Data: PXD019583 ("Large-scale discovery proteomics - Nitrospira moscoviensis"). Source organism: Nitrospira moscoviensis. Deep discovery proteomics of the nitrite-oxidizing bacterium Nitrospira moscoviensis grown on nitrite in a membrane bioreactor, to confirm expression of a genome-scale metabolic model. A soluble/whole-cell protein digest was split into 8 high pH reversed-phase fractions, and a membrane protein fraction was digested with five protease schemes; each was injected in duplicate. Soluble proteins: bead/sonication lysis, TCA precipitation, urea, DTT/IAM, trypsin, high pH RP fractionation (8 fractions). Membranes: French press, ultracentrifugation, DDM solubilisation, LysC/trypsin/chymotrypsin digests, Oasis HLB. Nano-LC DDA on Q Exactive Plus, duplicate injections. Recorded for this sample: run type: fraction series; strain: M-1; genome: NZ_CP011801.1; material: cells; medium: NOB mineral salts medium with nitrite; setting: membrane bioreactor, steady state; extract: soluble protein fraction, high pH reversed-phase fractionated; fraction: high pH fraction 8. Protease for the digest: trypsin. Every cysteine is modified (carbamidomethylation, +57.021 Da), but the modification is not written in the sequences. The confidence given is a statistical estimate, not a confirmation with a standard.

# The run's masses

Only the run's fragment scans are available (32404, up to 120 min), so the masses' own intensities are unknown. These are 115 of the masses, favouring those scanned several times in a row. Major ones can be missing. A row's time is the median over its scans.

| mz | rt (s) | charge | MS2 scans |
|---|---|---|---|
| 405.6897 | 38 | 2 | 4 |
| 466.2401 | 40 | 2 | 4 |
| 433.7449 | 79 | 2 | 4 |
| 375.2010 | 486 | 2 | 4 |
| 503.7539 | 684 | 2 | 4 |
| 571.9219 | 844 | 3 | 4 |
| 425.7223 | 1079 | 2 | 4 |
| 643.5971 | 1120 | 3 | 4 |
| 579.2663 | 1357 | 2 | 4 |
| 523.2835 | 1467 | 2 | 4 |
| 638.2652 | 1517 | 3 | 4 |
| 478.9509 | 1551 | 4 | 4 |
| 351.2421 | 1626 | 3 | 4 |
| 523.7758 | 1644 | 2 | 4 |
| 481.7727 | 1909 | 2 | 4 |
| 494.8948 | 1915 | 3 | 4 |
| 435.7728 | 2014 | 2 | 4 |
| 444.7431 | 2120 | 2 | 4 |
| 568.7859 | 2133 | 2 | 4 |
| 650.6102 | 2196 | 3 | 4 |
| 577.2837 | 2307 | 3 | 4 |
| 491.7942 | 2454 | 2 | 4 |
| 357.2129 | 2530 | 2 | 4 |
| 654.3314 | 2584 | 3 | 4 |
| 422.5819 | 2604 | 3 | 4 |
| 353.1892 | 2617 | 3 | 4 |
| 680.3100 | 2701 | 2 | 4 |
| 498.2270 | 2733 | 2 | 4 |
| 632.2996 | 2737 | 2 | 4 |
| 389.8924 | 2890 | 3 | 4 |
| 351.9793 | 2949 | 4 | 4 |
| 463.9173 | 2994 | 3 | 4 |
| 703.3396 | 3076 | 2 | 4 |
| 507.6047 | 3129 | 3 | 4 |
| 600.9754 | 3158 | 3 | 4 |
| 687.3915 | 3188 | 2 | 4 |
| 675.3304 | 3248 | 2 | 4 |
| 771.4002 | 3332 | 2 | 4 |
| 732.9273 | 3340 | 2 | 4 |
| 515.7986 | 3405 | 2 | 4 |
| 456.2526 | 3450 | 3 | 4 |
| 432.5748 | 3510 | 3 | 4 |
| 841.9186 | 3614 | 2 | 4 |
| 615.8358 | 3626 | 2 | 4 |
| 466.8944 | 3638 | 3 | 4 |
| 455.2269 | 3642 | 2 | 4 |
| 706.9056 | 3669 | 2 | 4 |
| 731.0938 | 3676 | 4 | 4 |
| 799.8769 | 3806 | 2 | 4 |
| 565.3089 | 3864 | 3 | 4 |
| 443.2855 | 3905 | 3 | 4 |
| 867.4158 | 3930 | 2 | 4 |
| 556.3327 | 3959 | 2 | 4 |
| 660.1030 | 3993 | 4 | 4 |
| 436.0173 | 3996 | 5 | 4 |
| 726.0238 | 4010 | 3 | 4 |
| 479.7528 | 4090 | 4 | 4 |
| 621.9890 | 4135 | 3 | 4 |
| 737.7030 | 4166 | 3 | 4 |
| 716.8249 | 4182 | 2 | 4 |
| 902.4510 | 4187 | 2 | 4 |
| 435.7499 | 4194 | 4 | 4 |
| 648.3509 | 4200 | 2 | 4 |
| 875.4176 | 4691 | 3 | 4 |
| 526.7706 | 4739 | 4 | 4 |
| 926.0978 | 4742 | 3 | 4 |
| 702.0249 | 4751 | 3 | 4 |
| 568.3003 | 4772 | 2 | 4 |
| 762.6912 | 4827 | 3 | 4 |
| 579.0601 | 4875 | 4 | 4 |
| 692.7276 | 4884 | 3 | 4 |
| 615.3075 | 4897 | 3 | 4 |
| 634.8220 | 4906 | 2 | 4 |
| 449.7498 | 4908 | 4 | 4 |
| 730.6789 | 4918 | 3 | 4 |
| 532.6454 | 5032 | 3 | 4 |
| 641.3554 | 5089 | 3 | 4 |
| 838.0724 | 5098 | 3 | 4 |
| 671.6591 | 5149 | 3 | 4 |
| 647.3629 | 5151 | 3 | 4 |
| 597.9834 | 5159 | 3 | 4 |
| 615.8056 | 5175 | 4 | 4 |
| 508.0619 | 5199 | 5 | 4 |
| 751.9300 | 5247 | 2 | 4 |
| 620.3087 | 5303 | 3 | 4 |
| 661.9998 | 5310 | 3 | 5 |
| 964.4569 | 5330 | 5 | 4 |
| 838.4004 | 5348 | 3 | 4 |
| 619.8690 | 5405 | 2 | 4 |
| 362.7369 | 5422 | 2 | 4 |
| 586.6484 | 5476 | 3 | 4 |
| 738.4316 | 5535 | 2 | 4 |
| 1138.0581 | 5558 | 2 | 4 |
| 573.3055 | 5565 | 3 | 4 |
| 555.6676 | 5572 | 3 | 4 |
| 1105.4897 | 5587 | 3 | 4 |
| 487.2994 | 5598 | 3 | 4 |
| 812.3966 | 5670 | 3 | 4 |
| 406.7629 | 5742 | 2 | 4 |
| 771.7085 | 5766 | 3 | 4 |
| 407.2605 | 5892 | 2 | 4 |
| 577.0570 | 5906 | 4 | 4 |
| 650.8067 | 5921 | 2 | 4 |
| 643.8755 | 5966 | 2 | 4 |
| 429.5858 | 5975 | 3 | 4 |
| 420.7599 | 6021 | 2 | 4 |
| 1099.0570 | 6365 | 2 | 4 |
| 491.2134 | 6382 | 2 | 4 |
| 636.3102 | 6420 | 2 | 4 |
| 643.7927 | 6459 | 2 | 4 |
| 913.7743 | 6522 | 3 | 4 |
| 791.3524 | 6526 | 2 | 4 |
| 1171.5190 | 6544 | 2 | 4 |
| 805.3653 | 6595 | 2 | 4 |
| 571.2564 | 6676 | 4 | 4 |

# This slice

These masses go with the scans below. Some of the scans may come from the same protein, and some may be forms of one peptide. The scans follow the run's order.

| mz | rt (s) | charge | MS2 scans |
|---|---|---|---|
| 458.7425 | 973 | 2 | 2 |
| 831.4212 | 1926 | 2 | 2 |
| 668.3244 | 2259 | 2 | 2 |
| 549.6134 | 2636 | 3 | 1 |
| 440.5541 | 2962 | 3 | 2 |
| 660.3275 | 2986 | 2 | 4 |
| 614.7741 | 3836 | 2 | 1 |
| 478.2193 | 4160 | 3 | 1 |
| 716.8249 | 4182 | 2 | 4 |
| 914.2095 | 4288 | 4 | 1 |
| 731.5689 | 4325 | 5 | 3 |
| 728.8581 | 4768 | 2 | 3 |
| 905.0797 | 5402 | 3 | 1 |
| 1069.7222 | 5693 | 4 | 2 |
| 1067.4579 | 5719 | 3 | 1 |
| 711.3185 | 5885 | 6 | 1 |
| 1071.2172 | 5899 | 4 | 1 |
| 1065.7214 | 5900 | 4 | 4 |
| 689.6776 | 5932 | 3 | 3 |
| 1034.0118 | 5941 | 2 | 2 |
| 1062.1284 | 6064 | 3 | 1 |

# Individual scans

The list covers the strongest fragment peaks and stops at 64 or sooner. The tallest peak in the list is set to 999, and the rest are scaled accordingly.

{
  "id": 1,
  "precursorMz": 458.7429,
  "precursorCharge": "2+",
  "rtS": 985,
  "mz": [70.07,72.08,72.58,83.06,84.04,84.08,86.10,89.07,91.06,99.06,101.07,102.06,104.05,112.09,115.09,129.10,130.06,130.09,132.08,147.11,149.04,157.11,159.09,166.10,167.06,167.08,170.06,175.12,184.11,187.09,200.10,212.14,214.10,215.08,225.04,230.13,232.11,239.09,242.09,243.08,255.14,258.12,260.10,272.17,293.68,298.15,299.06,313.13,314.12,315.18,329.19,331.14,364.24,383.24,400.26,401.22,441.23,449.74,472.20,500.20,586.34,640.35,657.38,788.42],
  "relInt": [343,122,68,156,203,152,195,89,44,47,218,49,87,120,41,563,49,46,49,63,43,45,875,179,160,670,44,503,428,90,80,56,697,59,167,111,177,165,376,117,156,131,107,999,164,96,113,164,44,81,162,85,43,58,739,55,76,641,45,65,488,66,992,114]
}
Ranking:
1. QMAWKPR (99%)
Fragment annotation: y1 = 175.12, y2 = 272.17, y3 = 400.26, y4 = 586.34, y4²⁺ = 293.68, y5 = 657.38, y5²⁺ = 329.19, y6 = 788.42, b2 = 260.10, b3 = 331.14, y1-H2O = 157.11, y2-NH3 = 255.14, y3-NH3 = 383.24, y5-NH3 = 640.35, b2-H2O = 242.09, b2-NH3 = 243.08, b3-H2O = 313.13, b3-NH3 = 314.12, b4-NH3 = 500.20, a1 = 101.07, a2 = 232.11, precursor-H2O²⁺ = 449.74, int. AW-CO = 230.13, int. AW = 258.12, int. WK = 315.18, Imm-P = 70.07, Imm-Q-NH3 = 84.04, Imm-K-NH3 = 84.08, Imm-M = 104.05, Imm-R-NH3 = 112.09, Imm-W = 159.09

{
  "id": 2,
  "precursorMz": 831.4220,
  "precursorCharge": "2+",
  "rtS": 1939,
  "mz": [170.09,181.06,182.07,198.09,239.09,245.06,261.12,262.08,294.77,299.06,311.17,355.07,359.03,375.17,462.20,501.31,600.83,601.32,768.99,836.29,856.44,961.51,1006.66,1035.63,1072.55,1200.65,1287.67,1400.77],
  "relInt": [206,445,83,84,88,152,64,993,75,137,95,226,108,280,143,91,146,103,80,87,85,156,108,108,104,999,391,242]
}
Ranking:
1. NM[Oxidation]LSPAANFQARPTK (90%)
Fragment annotation: y4 = 501.31, y8 = 961.51, y11 = 1200.65, y11²⁺ = 600.83, y12 = 1287.67, y13 = 1400.77, b2 = 262.08, b3 = 375.17, b4 = 462.20, b2-CH4SO = 198.09, b2-NH3 = 245.06, b3-CH4SO = 311.17, int. M[Oxidation]L = 261.12

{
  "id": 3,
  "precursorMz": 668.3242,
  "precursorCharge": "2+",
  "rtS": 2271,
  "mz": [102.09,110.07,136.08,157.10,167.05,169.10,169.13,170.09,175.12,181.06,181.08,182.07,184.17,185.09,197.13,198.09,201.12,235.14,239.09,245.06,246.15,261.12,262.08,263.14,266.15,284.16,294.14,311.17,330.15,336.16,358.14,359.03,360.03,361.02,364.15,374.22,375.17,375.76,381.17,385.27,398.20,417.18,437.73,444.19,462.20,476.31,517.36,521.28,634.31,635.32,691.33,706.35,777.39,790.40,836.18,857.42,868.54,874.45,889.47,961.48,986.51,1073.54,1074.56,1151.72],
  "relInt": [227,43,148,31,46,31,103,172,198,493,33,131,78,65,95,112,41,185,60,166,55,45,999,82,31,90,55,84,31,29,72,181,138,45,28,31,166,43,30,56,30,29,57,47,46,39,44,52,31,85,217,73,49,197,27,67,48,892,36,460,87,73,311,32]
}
Against scan 2, the neutral mass is about 326.20 Da lighter. Recurring here: scan 2's b2, b3 and b4. Shifted by that mass, divided by the ion's charge: that scan's y4 to 175.12 (y1 here), y8 to 635.32 (y5 here), y11 to 874.45 (y8 here), y11²⁺ to 437.73 (y8²⁺ here), y12 to 961.48 (y9 here).
Ranking:
1. NM[Oxidation]LSPAANFQAR (99%)
Fragment annotation: y1 = 175.12, y2 = 246.15, y3 = 374.22, y4 = 521.28, y5 = 635.32, y6 = 706.35, y7 = 777.39, y8 = 874.45, y8²⁺ = 437.73, y9 = 961.48, y10 = 1074.56, b2 = 262.08, b3 = 375.17, b4 = 462.20, y8-NH3 = 857.42, b2-CH4SO = 198.09, b2-NH3 = 245.06, b3-CH4SO = 311.17, b3-NH3 = 358.14, b4-H2O = 444.19, int. SP-CO = 157.10, int. PA = 169.10, int. SP = 185.09, int. LS = 201.12, int. M[Oxidation]L = 261.12

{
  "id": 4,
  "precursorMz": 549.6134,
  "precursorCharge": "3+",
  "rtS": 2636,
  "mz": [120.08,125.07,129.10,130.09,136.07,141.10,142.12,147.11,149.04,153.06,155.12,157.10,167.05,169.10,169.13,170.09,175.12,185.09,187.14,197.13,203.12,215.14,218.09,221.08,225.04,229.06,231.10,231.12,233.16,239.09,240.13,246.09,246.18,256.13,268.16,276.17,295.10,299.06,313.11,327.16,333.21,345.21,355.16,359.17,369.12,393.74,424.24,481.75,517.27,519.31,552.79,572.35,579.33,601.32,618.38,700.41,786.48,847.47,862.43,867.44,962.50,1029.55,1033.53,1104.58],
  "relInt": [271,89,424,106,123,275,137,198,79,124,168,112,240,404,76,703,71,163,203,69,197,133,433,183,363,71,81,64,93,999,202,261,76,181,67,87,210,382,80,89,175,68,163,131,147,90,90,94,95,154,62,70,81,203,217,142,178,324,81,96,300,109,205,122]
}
Ranking:
1. NMLSPAAN[Deamidated]FQARPTK (99%)
Fragment annotation: y1 = 147.11, y3 = 345.21, y5 = 572.35, y6 = 700.41, y7 = 847.47, y7²⁺ = 424.24, y8 = 962.50, y8²⁺ = 481.75, y9 = 1033.53, y9²⁺ = 517.27, y10 = 1104.58, y10²⁺ = 552.79, y11²⁺ = 601.32, b2 = 246.09, b3 = 359.17, y1-H2O = 129.10, y1-NH3 = 130.09, b2-NH3 = 229.06, a2 = 218.09, int. PAA = 240.13, int. SPA = 256.13, int. SPAA = 327.16, int. PAAN[Deamidated] = 355.16, Imm-F = 120.08

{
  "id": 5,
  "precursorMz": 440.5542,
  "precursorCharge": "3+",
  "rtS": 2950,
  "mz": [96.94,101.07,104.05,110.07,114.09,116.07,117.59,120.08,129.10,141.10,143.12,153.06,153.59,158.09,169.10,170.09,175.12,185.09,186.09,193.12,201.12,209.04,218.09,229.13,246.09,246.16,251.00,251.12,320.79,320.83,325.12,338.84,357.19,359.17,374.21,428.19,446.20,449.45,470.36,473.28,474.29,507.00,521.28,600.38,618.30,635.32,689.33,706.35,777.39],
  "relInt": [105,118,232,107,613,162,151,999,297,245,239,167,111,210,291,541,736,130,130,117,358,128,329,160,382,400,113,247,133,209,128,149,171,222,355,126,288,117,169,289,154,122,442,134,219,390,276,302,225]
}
Compared with scan 3, the neutral mass is about 15.99 Da lighter. The peaks in common include that scan's y1, y2, y3, y4, y5, y6 and y7. Moved by the same mass: scan 3's b2 to 246.09, b3 to 359.17, b4 to 446.20.
Ranking:
1. NMLSPAANFQAR (99%)
Fragment annotation: y1 = 175.12, y2 = 246.16, y3 = 374.21, y4 = 521.28, y5 = 635.32, y6 = 706.35, y7 = 777.39, b2 = 246.09, b3 = 359.17, b4 = 446.20, y1-NH3 = 158.09, y2-NH3 = 229.13, y3-NH3 = 357.19, y5-NH3 = 618.30, y6-NH3 = 689.33, b4-H2O = 428.19, a2 = 218.09, int. PA-CO = 141.10, int. PA = 169.10, int. SP = 185.09, int. AN = 186.09, int. LS = 201.12, Imm-Q = 101.07, Imm-M = 104.05, Imm-F = 120.08

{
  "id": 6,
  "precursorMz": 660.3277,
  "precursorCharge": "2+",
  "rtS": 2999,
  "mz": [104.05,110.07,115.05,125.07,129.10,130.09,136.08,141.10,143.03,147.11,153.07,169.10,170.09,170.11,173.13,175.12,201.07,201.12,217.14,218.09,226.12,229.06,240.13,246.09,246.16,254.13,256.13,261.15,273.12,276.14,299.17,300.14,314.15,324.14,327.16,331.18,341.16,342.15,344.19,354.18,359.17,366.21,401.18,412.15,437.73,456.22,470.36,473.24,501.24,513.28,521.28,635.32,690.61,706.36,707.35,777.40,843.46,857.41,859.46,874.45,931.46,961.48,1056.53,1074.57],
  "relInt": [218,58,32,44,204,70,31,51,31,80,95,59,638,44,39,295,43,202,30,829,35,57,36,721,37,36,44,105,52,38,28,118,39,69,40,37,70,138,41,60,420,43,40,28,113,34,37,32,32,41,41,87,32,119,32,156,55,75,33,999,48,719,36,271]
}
Same neutral mass as scan 5, at another charge. The peaks in common include that scan's b2, b3, y1, y2, y4, y5, y6 and y7.
Ranking:
1. NMLSPAANFQAR (99%)
Fragment annotation: y1 = 175.12, y2 = 246.16, y4 = 521.28, y5 = 635.32, y6 = 706.36, y7 = 777.40, y8 = 874.45, y8²⁺ = 437.73, y9 = 961.48, y10 = 1074.57, b2 = 246.09, b3 = 359.17, b2-NH3 = 229.06, b3-H2O = 341.16, b3-NH3 = 342.15, a2 = 218.09, a3 = 331.18, int. PA-CO = 141.10, int. PA = 169.10, int. LS-CO = 173.13, int. LS = 201.12, int. PAA = 240.13, int. SPA = 256.13, int. FQ = 276.14, int. SPAA = 327.16, int. PAAN = 354.18, int. PAANF = 501.24, Imm-M = 104.05

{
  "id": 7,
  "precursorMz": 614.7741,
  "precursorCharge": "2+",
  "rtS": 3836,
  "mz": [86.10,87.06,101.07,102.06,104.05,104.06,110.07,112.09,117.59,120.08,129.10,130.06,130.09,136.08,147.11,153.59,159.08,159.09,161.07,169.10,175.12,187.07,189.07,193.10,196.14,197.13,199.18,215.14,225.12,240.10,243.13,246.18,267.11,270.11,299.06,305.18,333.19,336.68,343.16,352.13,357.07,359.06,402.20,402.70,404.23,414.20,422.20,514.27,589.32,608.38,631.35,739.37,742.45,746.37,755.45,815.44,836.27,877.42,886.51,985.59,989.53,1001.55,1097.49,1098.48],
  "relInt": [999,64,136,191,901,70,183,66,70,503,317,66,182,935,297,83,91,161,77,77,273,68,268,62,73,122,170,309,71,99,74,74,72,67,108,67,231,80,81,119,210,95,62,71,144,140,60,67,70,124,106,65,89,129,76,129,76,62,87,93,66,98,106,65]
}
Ranking:
1. MGYMDVQAWK (99%)
Fragment annotation: y1 = 147.11, y2 = 333.19, y3 = 404.23, y5 = 631.35, y6 = 746.37, y7 = 877.42, y9 = 1097.49, b2 = 189.07, b3 = 352.13, y1-H2O = 129.10, y1-NH3 = 130.09, a2 = 161.07, int. DVQA = 414.20, Imm-Q = 101.07, Imm-M = 104.05, Imm-Y = 136.08, Imm-W = 159.09

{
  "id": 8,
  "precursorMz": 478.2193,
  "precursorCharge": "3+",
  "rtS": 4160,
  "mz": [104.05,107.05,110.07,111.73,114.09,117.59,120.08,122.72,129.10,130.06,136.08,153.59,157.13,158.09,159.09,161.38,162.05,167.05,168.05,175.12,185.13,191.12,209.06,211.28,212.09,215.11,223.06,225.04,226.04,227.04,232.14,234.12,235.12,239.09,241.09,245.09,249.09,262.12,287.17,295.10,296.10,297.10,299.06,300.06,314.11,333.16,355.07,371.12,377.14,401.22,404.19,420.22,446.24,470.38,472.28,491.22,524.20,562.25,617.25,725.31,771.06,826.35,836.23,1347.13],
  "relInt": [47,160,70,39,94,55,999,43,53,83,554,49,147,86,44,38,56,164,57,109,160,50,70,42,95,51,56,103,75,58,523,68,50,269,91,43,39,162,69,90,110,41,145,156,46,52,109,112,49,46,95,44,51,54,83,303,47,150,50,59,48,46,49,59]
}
Ranking:
1. LAFNFDYASGDGR (99%)
Fragment annotation: y1 = 175.12, y2 = 232.14, y4 = 404.19, y5 = 491.22, y6 = 562.25, y7 = 725.31, b2 = 185.13, b4 = 446.24, y1-NH3 = 158.09, y2-NH3 = 215.11, a2 = 157.13, int. FN-CO = 234.12, int. FN = 262.12, int. AFN = 333.16, int. NFD = 377.14, Imm-F = 120.08, Imm-Y = 136.08

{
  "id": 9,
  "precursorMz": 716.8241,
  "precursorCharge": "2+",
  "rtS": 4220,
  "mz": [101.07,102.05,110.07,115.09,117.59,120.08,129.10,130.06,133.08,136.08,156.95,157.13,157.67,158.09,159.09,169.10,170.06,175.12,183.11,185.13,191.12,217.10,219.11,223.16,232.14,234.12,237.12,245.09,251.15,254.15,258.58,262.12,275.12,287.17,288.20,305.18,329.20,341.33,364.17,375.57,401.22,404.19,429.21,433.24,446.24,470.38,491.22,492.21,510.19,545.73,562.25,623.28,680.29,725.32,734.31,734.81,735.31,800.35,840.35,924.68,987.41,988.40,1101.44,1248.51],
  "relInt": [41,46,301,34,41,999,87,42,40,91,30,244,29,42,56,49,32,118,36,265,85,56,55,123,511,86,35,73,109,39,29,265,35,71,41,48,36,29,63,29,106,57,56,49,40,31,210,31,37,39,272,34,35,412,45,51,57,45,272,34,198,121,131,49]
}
Same neutral mass as scan 8, at another charge. Shared peaks include that scan's b2, b4, y1, y2, y4, y5, y6 and y7.
Ranking:
1. LAFNFDYASGDGR (99%)
Fragment annotation: y1 = 175.12, y2 = 232.14, y4 = 404.19, y5 = 491.22, y6 = 562.25, y7 = 725.32, y8 = 840.35, y9 = 987.41, y11 = 1248.51, b2 = 185.13, b4 = 446.24, y1-NH3 = 158.09, b4-NH3 = 429.21, a2 = 157.13, int. AF-CO = 191.12, int. AF = 219.11, int. FN-CO = 234.12, int. FN = 262.12, Imm-F = 120.08, Imm-Y = 136.08

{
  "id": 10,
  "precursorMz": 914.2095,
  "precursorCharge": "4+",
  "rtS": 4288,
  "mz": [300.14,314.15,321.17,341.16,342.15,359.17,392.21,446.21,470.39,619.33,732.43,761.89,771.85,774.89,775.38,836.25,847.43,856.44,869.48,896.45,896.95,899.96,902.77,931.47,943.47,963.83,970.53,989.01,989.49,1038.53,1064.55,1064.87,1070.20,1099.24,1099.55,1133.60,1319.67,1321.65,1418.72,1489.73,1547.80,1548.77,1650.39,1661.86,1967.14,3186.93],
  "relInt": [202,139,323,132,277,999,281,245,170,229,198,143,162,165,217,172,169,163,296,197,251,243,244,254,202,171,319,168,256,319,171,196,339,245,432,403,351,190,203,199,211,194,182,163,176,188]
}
Ranking:
1. NMLSPAANFQARPTKNDHIEVWYTHLNLASSK (90%)
Fragment annotation: y3 = 321.17, y4 = 392.21, y6 = 619.33, y7 = 732.43, y8 = 869.48, y9 = 970.53, y10 = 1133.60, y11 = 1319.67, y12 = 1418.72, y13 = 1547.80, y28³⁺ = 1070.20, y29³⁺ = 1099.24, b3 = 359.17, b4 = 446.21, b3-H2O = 341.16, b3-NH3 = 342.15

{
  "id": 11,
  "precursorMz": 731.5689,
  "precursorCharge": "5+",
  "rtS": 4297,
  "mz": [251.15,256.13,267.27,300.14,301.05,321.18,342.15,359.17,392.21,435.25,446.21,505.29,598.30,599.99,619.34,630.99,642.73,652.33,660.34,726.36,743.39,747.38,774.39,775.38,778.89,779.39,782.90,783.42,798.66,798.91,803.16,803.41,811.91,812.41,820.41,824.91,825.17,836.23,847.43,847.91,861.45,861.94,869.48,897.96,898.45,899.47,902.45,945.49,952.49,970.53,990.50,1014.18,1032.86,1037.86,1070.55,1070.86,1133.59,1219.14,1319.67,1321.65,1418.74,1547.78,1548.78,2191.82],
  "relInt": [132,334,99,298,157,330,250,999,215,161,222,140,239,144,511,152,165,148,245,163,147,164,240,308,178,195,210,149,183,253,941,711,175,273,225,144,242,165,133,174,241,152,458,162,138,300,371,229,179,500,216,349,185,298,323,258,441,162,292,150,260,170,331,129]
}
The same neutral mass as scan 10, at another charge and at about the same time. Shared peaks include that scan's y4, y6, y8, y9, y10, y11, y12 and y13.
Ranking:
1. NMLSPAANFQARPTKNDHIEVWYTHLNLASSK (99%)
Fragment annotation: y3 = 321.18, y4 = 392.21, y5 = 505.29, y6 = 619.34, y8 = 869.48, y8²⁺ = 435.25, y9 = 970.53, y10 = 1133.59, y11 = 1319.67, y11²⁺ = 660.34, y12 = 1418.74, y13 = 1547.78, y13²⁺ = 774.39, y15²⁺ = 899.47, y15³⁺ = 599.99, y24³⁺ = 952.49, y25³⁺ = 990.50, y26³⁺ = 1014.18, y27³⁺ = 1037.86, b3 = 359.17, b4 = 446.21, b3-NH3 = 342.15, int. HI = 251.15, int. SPA = 256.13

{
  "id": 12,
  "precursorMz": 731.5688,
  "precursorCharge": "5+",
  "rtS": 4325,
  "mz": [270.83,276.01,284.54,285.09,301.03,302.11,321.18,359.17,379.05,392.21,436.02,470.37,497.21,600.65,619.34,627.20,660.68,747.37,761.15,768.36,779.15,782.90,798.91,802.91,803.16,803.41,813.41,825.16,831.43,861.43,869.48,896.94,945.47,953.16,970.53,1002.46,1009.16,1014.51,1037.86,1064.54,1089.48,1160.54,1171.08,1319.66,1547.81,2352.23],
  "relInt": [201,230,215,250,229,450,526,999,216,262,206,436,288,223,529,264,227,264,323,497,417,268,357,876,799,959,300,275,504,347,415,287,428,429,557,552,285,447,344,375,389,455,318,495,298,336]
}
The same precursor as scan 11 and at about the same time. Shared peaks include that scan's y3, y4, y6, y8, y9, y11, y13 and y27³⁺.
Ranking:
1. NMLSPAANFQARPTKNDHIEVWYTHLNLASSK (90%)
Fragment annotation: y3 = 321.18, y4 = 392.21, y6 = 619.34, y8 = 869.48, y9 = 970.53, y11 = 1319.66, y13 = 1547.81, y27³⁺ = 1037.86, b3 = 359.17

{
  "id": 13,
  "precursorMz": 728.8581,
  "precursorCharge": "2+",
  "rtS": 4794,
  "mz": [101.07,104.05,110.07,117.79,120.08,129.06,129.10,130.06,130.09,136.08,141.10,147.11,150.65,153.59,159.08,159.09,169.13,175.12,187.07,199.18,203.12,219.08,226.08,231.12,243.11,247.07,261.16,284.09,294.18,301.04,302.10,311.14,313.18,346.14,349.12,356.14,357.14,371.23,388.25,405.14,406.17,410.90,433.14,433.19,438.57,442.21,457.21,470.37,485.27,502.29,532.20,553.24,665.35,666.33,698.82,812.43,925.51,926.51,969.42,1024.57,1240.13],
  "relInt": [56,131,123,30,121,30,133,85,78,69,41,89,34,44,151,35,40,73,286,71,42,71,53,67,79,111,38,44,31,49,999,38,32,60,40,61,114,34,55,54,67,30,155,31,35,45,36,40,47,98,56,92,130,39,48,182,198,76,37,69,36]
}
Ranking:
1. DADMVIFYNQIK (99%)
Fragment annotation: y1 = 147.11, y3 = 388.25, y4 = 502.29, y5 = 665.35, y6 = 812.43, y7 = 925.51, y8 = 1024.57, b2 = 187.07, b3 = 302.10, b4 = 433.14, b5 = 532.20, y1-H2O = 129.10, y1-NH3 = 130.09, y3-NH3 = 371.23, y4-NH3 = 485.27, b3-H2O = 284.09, a2 = 159.08, a4 = 405.14, int. MV-CO = 203.12, int. DM-CO = 219.08, int. MV = 231.12, int. NQ = 243.11, int. DM = 247.07, int. IF = 261.16, int. FY = 311.14, int. DMV = 346.14, int. YNQ = 406.17, int. FYNQ = 553.24, Imm-Q = 101.07, Imm-M = 104.05, Imm-F = 120.08, Imm-Y = 136.08

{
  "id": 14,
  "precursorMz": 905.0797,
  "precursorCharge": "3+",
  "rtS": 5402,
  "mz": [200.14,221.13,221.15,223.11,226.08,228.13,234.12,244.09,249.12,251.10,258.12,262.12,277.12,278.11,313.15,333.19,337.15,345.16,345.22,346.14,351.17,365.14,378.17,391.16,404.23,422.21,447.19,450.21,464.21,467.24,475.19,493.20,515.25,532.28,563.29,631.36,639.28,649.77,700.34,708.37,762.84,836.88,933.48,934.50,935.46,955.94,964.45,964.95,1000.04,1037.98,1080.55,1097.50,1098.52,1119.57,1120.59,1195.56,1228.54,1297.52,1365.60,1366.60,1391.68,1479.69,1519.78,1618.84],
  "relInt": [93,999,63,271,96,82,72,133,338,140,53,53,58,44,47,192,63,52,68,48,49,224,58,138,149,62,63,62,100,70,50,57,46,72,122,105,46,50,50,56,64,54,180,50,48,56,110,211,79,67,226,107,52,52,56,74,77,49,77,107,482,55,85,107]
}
Against scan 7, this peptide measures about 1484.68 Da heavier. Recurring here: that scan's y2, y3, y5 and y9.
Ranking:
1. TFENFFPTNHIHMGYMDVQAWK (99%)
Fragment annotation: y2 = 333.19, y3 = 404.23, y4 = 532.28, y5 = 631.36, y9 = 1097.50, y10 = 1228.54, y11 = 1365.60, y16²⁺ = 964.45, y17²⁺ = 1037.98, b2 = 249.12, b3 = 378.17, b5 = 639.28, y4-NH3 = 515.25, y16-NH3²⁺ = 955.94, b4-NH3 = 475.19, a2 = 221.13, int. PTN = 313.15, int. FEN = 391.16, int. PTNH = 450.21, int. PTNHI = 563.29, y16²⁺ iso1 = 964.95, y11 iso1 = 1366.60

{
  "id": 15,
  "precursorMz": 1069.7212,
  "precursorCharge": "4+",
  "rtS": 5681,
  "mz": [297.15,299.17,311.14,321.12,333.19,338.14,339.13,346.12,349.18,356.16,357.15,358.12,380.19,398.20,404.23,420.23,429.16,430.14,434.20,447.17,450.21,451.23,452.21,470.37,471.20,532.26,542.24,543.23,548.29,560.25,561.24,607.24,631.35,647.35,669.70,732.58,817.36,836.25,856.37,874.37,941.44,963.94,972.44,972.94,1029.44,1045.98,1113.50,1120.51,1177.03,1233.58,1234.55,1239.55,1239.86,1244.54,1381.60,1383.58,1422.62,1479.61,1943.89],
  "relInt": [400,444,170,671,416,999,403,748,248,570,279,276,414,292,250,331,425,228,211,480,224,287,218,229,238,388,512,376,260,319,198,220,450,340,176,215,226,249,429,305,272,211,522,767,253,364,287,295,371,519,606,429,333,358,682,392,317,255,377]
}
Compared with scan 14, this peptide measures about 1562.64 Da heavier. Recurring here: that scan's y2, y3 and y5.
Ranking:
1. ANCTLPGAATGCSTANTFENFFPTNHIHMGYM[Oxidation]DVQAWK (85%)
2. none of these (15%)
Fragment annotation: y2 = 333.19, y3 = 404.23, y5 = 631.35, y9 = 1113.50, y10 = 1244.54, y11 = 1381.60, y16 = 1943.89, y16²⁺ = 972.44, y17²⁺ = 1045.98, y33³⁺ = 1239.55, b3 = 346.12, b4 = 447.17, b5 = 560.25, y16-NH3²⁺ = 963.94, b4-H2O = 429.16, b4-NH3 = 430.14, b5-H2O = 542.24, b5-NH3 = 543.23, int. PGAA = 297.15, int. VQA = 299.17, int. PGAAT = 398.20, int. ANTF = 434.20, int. PTNH = 450.21, y16²⁺ iso1 = 972.94

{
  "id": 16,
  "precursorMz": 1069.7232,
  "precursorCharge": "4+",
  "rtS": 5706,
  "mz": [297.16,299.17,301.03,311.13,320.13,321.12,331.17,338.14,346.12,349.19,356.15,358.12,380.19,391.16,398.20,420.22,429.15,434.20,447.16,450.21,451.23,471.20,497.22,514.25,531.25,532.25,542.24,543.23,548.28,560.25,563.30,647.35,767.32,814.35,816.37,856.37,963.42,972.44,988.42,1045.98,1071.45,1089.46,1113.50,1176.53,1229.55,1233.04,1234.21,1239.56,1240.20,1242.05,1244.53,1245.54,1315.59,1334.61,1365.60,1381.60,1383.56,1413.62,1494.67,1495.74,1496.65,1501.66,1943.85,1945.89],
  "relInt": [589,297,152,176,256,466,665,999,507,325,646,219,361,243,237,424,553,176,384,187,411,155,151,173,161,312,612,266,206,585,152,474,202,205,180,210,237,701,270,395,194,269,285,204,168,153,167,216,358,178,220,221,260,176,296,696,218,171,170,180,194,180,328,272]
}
Same precursor as scan 15 and at about the same time. A modification may sit on another residue here, which would move the fragments between the two sites. Recurring here: scan 15's b5, y9, y10, y11, y16, y16²⁺, y17²⁺ and y33³⁺.
Ranking:
1. ANCTLPGAATGCSTANTFENFFPTNHIHMGYMDVQAW[Oxidation]K (90%)
Fragment annotation: y2 = 349.19, y3 = 420.22, y4 = 548.28, y5 = 647.35, y9 = 1113.50, y10 = 1244.53, y11 = 1381.60, y12 = 1494.67, y13²⁺ = 816.37, y16 = 1943.85, y16²⁺ = 972.44, y17²⁺ = 1045.98, y19²⁺ = 1176.53, y33³⁺ = 1239.56, b3 = 346.12, b4 = 447.16, b5 = 560.25, y2-H2O = 331.17, y4-NH3 = 531.25, y23-NH3²⁺ = 1413.62, b4-H2O = 429.15, b5-H2O = 542.24, b5-NH3 = 543.23, a5 = 532.25, int. PGAA = 297.16, int. VQA = 299.17, int. FEN = 391.16, int. PGAAT = 398.20, int. ANTF = 434.20, int. PTNH = 450.21, int. PTNHI = 563.30, y10 iso1 = 1245.54

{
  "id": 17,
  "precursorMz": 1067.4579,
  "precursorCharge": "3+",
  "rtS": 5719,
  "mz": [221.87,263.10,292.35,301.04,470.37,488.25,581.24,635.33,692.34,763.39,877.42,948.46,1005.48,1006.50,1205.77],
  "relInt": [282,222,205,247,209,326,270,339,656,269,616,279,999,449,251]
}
Ranking:
1. GNFDFINETAYQFGSM[Oxidation]GDNAGANAGFGQQR (90%)
Fragment annotation: y4 = 488.25, y5 = 635.33, y6 = 692.34, y7 = 763.39, y8 = 877.42, y9 = 948.46, y10 = 1005.48, b5 = 581.24, int. FD = 263.10

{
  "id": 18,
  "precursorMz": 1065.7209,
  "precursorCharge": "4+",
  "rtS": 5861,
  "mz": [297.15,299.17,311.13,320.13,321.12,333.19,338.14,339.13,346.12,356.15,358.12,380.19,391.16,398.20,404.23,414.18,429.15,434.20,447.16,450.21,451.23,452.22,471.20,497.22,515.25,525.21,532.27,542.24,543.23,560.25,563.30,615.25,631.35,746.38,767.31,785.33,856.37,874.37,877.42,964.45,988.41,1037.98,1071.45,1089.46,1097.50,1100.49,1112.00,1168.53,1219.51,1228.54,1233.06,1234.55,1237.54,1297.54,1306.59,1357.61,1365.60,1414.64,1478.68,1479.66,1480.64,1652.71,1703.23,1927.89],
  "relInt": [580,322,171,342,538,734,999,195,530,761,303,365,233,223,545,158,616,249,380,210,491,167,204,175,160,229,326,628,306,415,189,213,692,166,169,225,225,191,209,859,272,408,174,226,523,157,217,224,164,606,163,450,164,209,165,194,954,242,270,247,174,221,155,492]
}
Against scan 15, this peptide measures about 16.00 Da lighter. Shared peaks include scan 15's b3, b4, b5, y2, y3 and y5. Shifted by that mass, divided by the ion's charge: that scan's y9 to 1097.50, y10 to 1228.54, y11 to 1365.60, y16 to 1927.89, y16²⁺ to 964.45.
Ranking:
1. ANCTLPGAATGCSTANTFENFFPTNHIHMGYMDVQAWK (90%)
Fragment annotation: y2 = 333.19, y3 = 404.23, y5 = 631.35, y6 = 746.38, y7 = 877.42, y9 = 1097.50, y10 = 1228.54, y11 = 1365.60, y12 = 1478.68, y16 = 1927.89, y16²⁺ = 964.45, y17²⁺ = 1037.98, y19²⁺ = 1168.53, y20²⁺ = 1233.06, y21²⁺ = 1306.59, b3 = 346.12, b4 = 447.16, b5 = 560.25, y4-NH3 = 515.25, b4-H2O = 429.15, b5-H2O = 542.24, int. PGAA = 297.15, int. VQA = 299.17, int. FEN = 391.16, int. PGAAT = 398.20, int. ANTF = 434.20, int. PTNH = 450.21

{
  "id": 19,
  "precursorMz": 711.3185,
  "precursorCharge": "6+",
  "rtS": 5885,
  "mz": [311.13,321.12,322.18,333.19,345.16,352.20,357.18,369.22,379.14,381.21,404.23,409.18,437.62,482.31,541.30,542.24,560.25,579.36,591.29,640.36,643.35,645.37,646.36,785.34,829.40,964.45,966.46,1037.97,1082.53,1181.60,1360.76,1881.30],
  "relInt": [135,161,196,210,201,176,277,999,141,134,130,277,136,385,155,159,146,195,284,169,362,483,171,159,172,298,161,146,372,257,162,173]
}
Ranking:
1. ANCTLPGAATGCSTANTFENFFPTNHIHMGYMDVQAWK via the M+3 peak (55%)
2. none of these (45%)
Fragment annotation: y2 = 333.19, y3 = 404.23, y16²⁺ = 964.45, y17²⁺ = 1037.97, b5 = 560.25, b8 = 785.34, b5-H2O = 542.24

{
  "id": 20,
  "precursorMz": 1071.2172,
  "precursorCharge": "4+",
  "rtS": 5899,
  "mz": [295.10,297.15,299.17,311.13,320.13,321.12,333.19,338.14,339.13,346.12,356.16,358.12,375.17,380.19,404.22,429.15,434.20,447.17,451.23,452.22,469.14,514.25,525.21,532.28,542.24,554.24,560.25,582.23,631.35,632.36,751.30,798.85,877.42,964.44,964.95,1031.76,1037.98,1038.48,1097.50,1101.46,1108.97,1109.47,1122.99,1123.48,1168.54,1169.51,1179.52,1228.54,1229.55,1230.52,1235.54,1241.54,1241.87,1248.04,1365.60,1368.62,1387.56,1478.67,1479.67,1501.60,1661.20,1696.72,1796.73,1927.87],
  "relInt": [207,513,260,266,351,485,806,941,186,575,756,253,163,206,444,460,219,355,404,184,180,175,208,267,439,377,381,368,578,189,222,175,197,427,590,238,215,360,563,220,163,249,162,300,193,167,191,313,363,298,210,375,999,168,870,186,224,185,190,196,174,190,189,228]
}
Ranking:
1. ANCTLPGAATGCSTANTFENFFPTNHIHMGYMDVQAWK with a sodium ion in place of a proton (+21.982 Da) (unlocalised) (40%)
2. none of these (60%)
Fragment annotation: y2 = 333.19, y3 = 404.22, y4 = 532.28, y5 = 631.35, y7 = 877.42, y9 = 1097.50, y10 = 1228.54, y11 = 1365.60, y12 = 1478.67, y16 = 1927.87, y16²⁺ = 964.44, y17²⁺ = 1037.98, y19²⁺ = 1168.54, y33³⁺ = 1241.54, b3 = 346.12, b4 = 447.17, b5 = 560.25, b32³⁺ = 1179.52, y20-NH3²⁺ = 1235.54, b4-H2O = 429.15, b5-H2O = 542.24, int. PGAA = 297.15, int. VQA = 299.17, int. CTL = 375.17, int. ANTF = 434.20, y16²⁺ iso1 = 964.95, y17²⁺ iso1 = 1038.48, y10 iso1 = 1229.55, y33³⁺ iso1 = 1241.87, y12 iso1 = 1479.67

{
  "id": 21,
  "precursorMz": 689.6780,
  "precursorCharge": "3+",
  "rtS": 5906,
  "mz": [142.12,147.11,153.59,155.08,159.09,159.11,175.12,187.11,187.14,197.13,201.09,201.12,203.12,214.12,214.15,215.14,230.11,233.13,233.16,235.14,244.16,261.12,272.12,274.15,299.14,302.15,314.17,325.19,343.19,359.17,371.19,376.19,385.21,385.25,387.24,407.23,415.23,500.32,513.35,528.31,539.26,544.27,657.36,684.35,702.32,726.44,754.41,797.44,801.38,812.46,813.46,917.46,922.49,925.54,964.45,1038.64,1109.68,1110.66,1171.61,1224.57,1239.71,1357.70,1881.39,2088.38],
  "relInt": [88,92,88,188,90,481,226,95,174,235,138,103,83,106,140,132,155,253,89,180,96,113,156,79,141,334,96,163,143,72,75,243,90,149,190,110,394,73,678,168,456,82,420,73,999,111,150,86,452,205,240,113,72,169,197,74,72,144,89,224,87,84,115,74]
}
Ranking:
1. SVPGFLIEPYYVYYSNR (99%)
Fragment annotation: y1 = 175.12, y3 = 376.19, y4 = 539.26, y5 = 702.32, y6 = 801.38, y7 = 964.45, y9 = 1224.57, b2 = 187.11, y3-NH3 = 359.17, y4-H2O²⁺ = 261.12, b9-H2O = 922.49, a2 = 159.11, int. PGF = 302.15, int. PGFL = 415.23, int. PGFLI = 528.31, int. PGFLIE = 657.36
Another precursor seems to contribute: LTQIAEAVEALISPDPLRK, 3+, precursor 688.73. Ions: y1 = 147.11, b2 = 215.14, b3 = 343.19, y4 = 513.35, y7 = 812.46, y8 = 925.54

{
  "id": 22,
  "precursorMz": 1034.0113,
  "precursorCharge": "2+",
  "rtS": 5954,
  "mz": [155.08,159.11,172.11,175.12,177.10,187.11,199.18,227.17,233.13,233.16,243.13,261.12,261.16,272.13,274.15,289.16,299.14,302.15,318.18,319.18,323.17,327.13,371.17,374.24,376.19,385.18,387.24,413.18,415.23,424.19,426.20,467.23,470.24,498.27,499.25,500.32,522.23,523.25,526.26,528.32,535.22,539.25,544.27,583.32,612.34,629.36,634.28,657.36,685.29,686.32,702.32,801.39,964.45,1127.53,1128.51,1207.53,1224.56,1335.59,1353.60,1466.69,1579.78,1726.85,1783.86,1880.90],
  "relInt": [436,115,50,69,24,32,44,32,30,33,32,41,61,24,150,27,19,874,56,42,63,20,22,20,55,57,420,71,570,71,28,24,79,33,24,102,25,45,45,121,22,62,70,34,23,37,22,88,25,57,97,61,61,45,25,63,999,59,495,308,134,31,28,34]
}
Same neutral mass as scan 21, in a different charge state. Recurring here: that scan's b2, y1, y3, y4, y5, y6, y7 and y9.
Ranking:
1. SVPGFLIEPYYVYYSNR (99%)
Fragment annotation: y1 = 175.12, y2 = 289.16, y3 = 376.19, y4 = 539.25, y5 = 702.32, y6 = 801.39, y7 = 964.45, y9 = 1224.56, y10 = 1353.60, y11 = 1466.69, y12 = 1579.78, y13 = 1726.85, y14 = 1783.86, y15 = 1880.90, b2 = 187.11, y2-NH3 = 272.13, y4-NH3 = 522.23, y5-NH3 = 685.29, y9-NH3 = 1207.53, y10-H2O = 1335.59, b4-H2O = 323.17, b5-H2O = 470.24, b6-H2O = 583.32, a2 = 159.11, int. PG = 155.08, int. LI-CO = 199.18, int. LI = 227.17, int. PY-CO = 233.13, int. FL-CO = 233.16, int. IE = 243.13, int. PY = 261.12, int. FL = 261.16, int. YY-CO = 299.14, int. PGF = 302.15, int. GFL = 318.18, int. YY = 327.13, int. FLI = 374.24, int. PGFL = 415.23, int. PYY = 424.19, int. YYV = 426.20, int. PYYV = 523.25, int. PGFLI = 528.32, int. PGFLIE = 657.36, int. PYYVY = 686.32

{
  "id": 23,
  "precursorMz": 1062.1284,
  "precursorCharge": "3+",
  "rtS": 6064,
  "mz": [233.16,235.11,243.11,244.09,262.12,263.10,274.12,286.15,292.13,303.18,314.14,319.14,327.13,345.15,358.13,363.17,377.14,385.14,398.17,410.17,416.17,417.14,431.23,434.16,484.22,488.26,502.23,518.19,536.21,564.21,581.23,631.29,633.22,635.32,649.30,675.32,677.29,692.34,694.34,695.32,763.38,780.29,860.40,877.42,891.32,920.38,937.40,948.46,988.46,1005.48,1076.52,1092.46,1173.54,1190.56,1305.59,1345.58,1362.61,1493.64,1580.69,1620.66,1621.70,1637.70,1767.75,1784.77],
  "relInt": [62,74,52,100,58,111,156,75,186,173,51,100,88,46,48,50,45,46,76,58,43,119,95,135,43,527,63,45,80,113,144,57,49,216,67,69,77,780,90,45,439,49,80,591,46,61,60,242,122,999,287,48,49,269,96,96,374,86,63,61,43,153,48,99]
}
Compared with scan 17, this peptide measures about 15.99 Da lighter. Recurring here: that scan's b5, y4, y5, y6, y7, y8, y9 and y10.
Ranking:
1. GNFDFINETAYQFGSMGDNAGANAGFGQQR (99%)
Fragment annotation: y2 = 303.18, y3 = 431.23, y4 = 488.26, y5 = 635.32, y6 = 692.34, y7 = 763.38, y8 = 877.42, y9 = 948.46, y10 = 1005.48, y11 = 1076.52, y12 = 1190.56, y13 = 1305.59, y14 = 1362.61, y15 = 1493.64, y16 = 1580.69, y17 = 1637.70, y18 = 1784.77, b3 = 319.14, b4 = 434.16, b5 = 581.23, b8 = 937.40, y2-NH3 = 286.15, y6-NH3 = 675.32, y8-NH3 = 860.40, y10-NH3 = 988.46, y12-NH3 = 1173.54, y14-NH3 = 1345.58, y18-NH3 = 1767.75, b4-NH3 = 417.14, b5-NH3 = 564.21, b6-NH3 = 677.29, b8-NH3 = 920.38, b10-NH3 = 1092.46, int. AY = 235.11, int. NAG = 243.11, int. NE = 244.09, int. NF = 262.12, int. FD = 263.10, int. YQ = 292.13, int. GQQ = 314.14, int. GDNA = 358.13, int. AYQ = 363.17, int. NFD = 377.14, int. FDF = 410.17

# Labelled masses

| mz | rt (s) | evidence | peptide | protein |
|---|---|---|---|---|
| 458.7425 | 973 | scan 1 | QMAWKPR | Alginate export domain-containing protein (A0A0K2GIM6) |
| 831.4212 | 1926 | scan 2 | NM[Oxidation]LSPAANFQARPTK | Alginate export domain-containing protein (A0A0K2GIM6) |
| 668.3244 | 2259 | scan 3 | NM[Oxidation]LSPAANFQAR | Alginate export domain-containing protein (A0A0K2GIM6) |
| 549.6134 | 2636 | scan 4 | NMLSPAAN[Deamidated]FQARPTK | Alginate export domain-containing protein (A0A0K2GIM6) |
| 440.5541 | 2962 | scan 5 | NMLSPAANFQAR | Alginate export domain-containing protein (A0A0K2GIM6) |
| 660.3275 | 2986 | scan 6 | NMLSPAANFQAR | Alginate export domain-containing protein (A0A0K2GIM6) |
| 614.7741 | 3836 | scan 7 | MGYMDVQAWK | Alginate export domain-containing protein (A0A0K2GIM6) |
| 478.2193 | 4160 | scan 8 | LAFNFDYASGDGR | Alginate export domain-containing protein (A0A0K2GIM6) |
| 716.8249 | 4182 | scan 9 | LAFNFDYASGDGR | Alginate export domain-containing protein (A0A0K2GIM6) |
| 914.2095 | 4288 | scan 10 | NMLSPAANFQARPTKNDHIEVWYTHLNLASSK | Alginate export domain-containing protein (A0A0K2GIM6) |
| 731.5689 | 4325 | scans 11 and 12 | NMLSPAANFQARPTKNDHIEVWYTHLNLASSK | Alginate export domain-containing protein (A0A0K2GIM6) |
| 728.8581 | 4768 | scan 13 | DADMVIFYNQIK | Alginate export domain-containing protein (A0A0K2GIM6) |
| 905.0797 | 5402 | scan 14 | TFENFFPTNHIHMGYMDVQAWK | Alginate export domain-containing protein (A0A0K2GIM6) |
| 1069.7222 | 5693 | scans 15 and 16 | ANCTLPGAATGCSTANTFENFFPTNHIHMGYMDVQAW[Oxidation]K | Alginate export domain-containing protein (A0A0K2GIM6) |
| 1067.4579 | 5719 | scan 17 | GNFDFINETAYQFGSM[Oxidation]GDNAGANAGFGQQR | Alginate export domain-containing protein (A0A0K2GIM6) |
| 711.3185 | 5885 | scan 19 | ANCTLPGAATGCSTANTFENFFPTNHIHMGYMDVQAWK via the M+3 peak (uncertain) | Alginate export domain-containing protein (A0A0K2GIM6), if the peptide is right |
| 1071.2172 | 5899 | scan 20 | ANCTLPGAATGCSTANTFENFFPTNHIHMGYMDVQAWK plus a sodium ion in place of a proton (+21.982 Da), site not determined (only a guess) | Alginate export domain-containing protein (A0A0K2GIM6), if the peptide is right |
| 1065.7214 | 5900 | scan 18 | ANCTLPGAATGCSTANTFENFFPTNHIHMGYMDVQAWK | Alginate export domain-containing protein (A0A0K2GIM6) |
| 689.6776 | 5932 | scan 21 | SVPGFLIEPYYVYYSNR | Alginate export domain-containing protein (A0A0K2GIM6) |
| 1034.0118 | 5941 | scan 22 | SVPGFLIEPYYVYYSNR | Alginate export domain-containing protein (A0A0K2GIM6) |
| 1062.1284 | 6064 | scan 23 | GNFDFINETAYQFGSMGDNAGANAGFGQQR | Alginate export domain-containing protein (A0A0K2GIM6) |

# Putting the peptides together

- Scans 1, 2, 3, 4, 5, 6, 7, 8, 9, 10, 11, 12, 13, 14, 15, 16, 17, 18, 21, 22 and 23: 11 peptides of Alginate export domain-containing protein (NITMOv2_4425, A0A0K2GIM6). These scans cover residues 294-322, 355-384 and 403-492 of its 568 residues. Scans 19 and 20 may belong here too.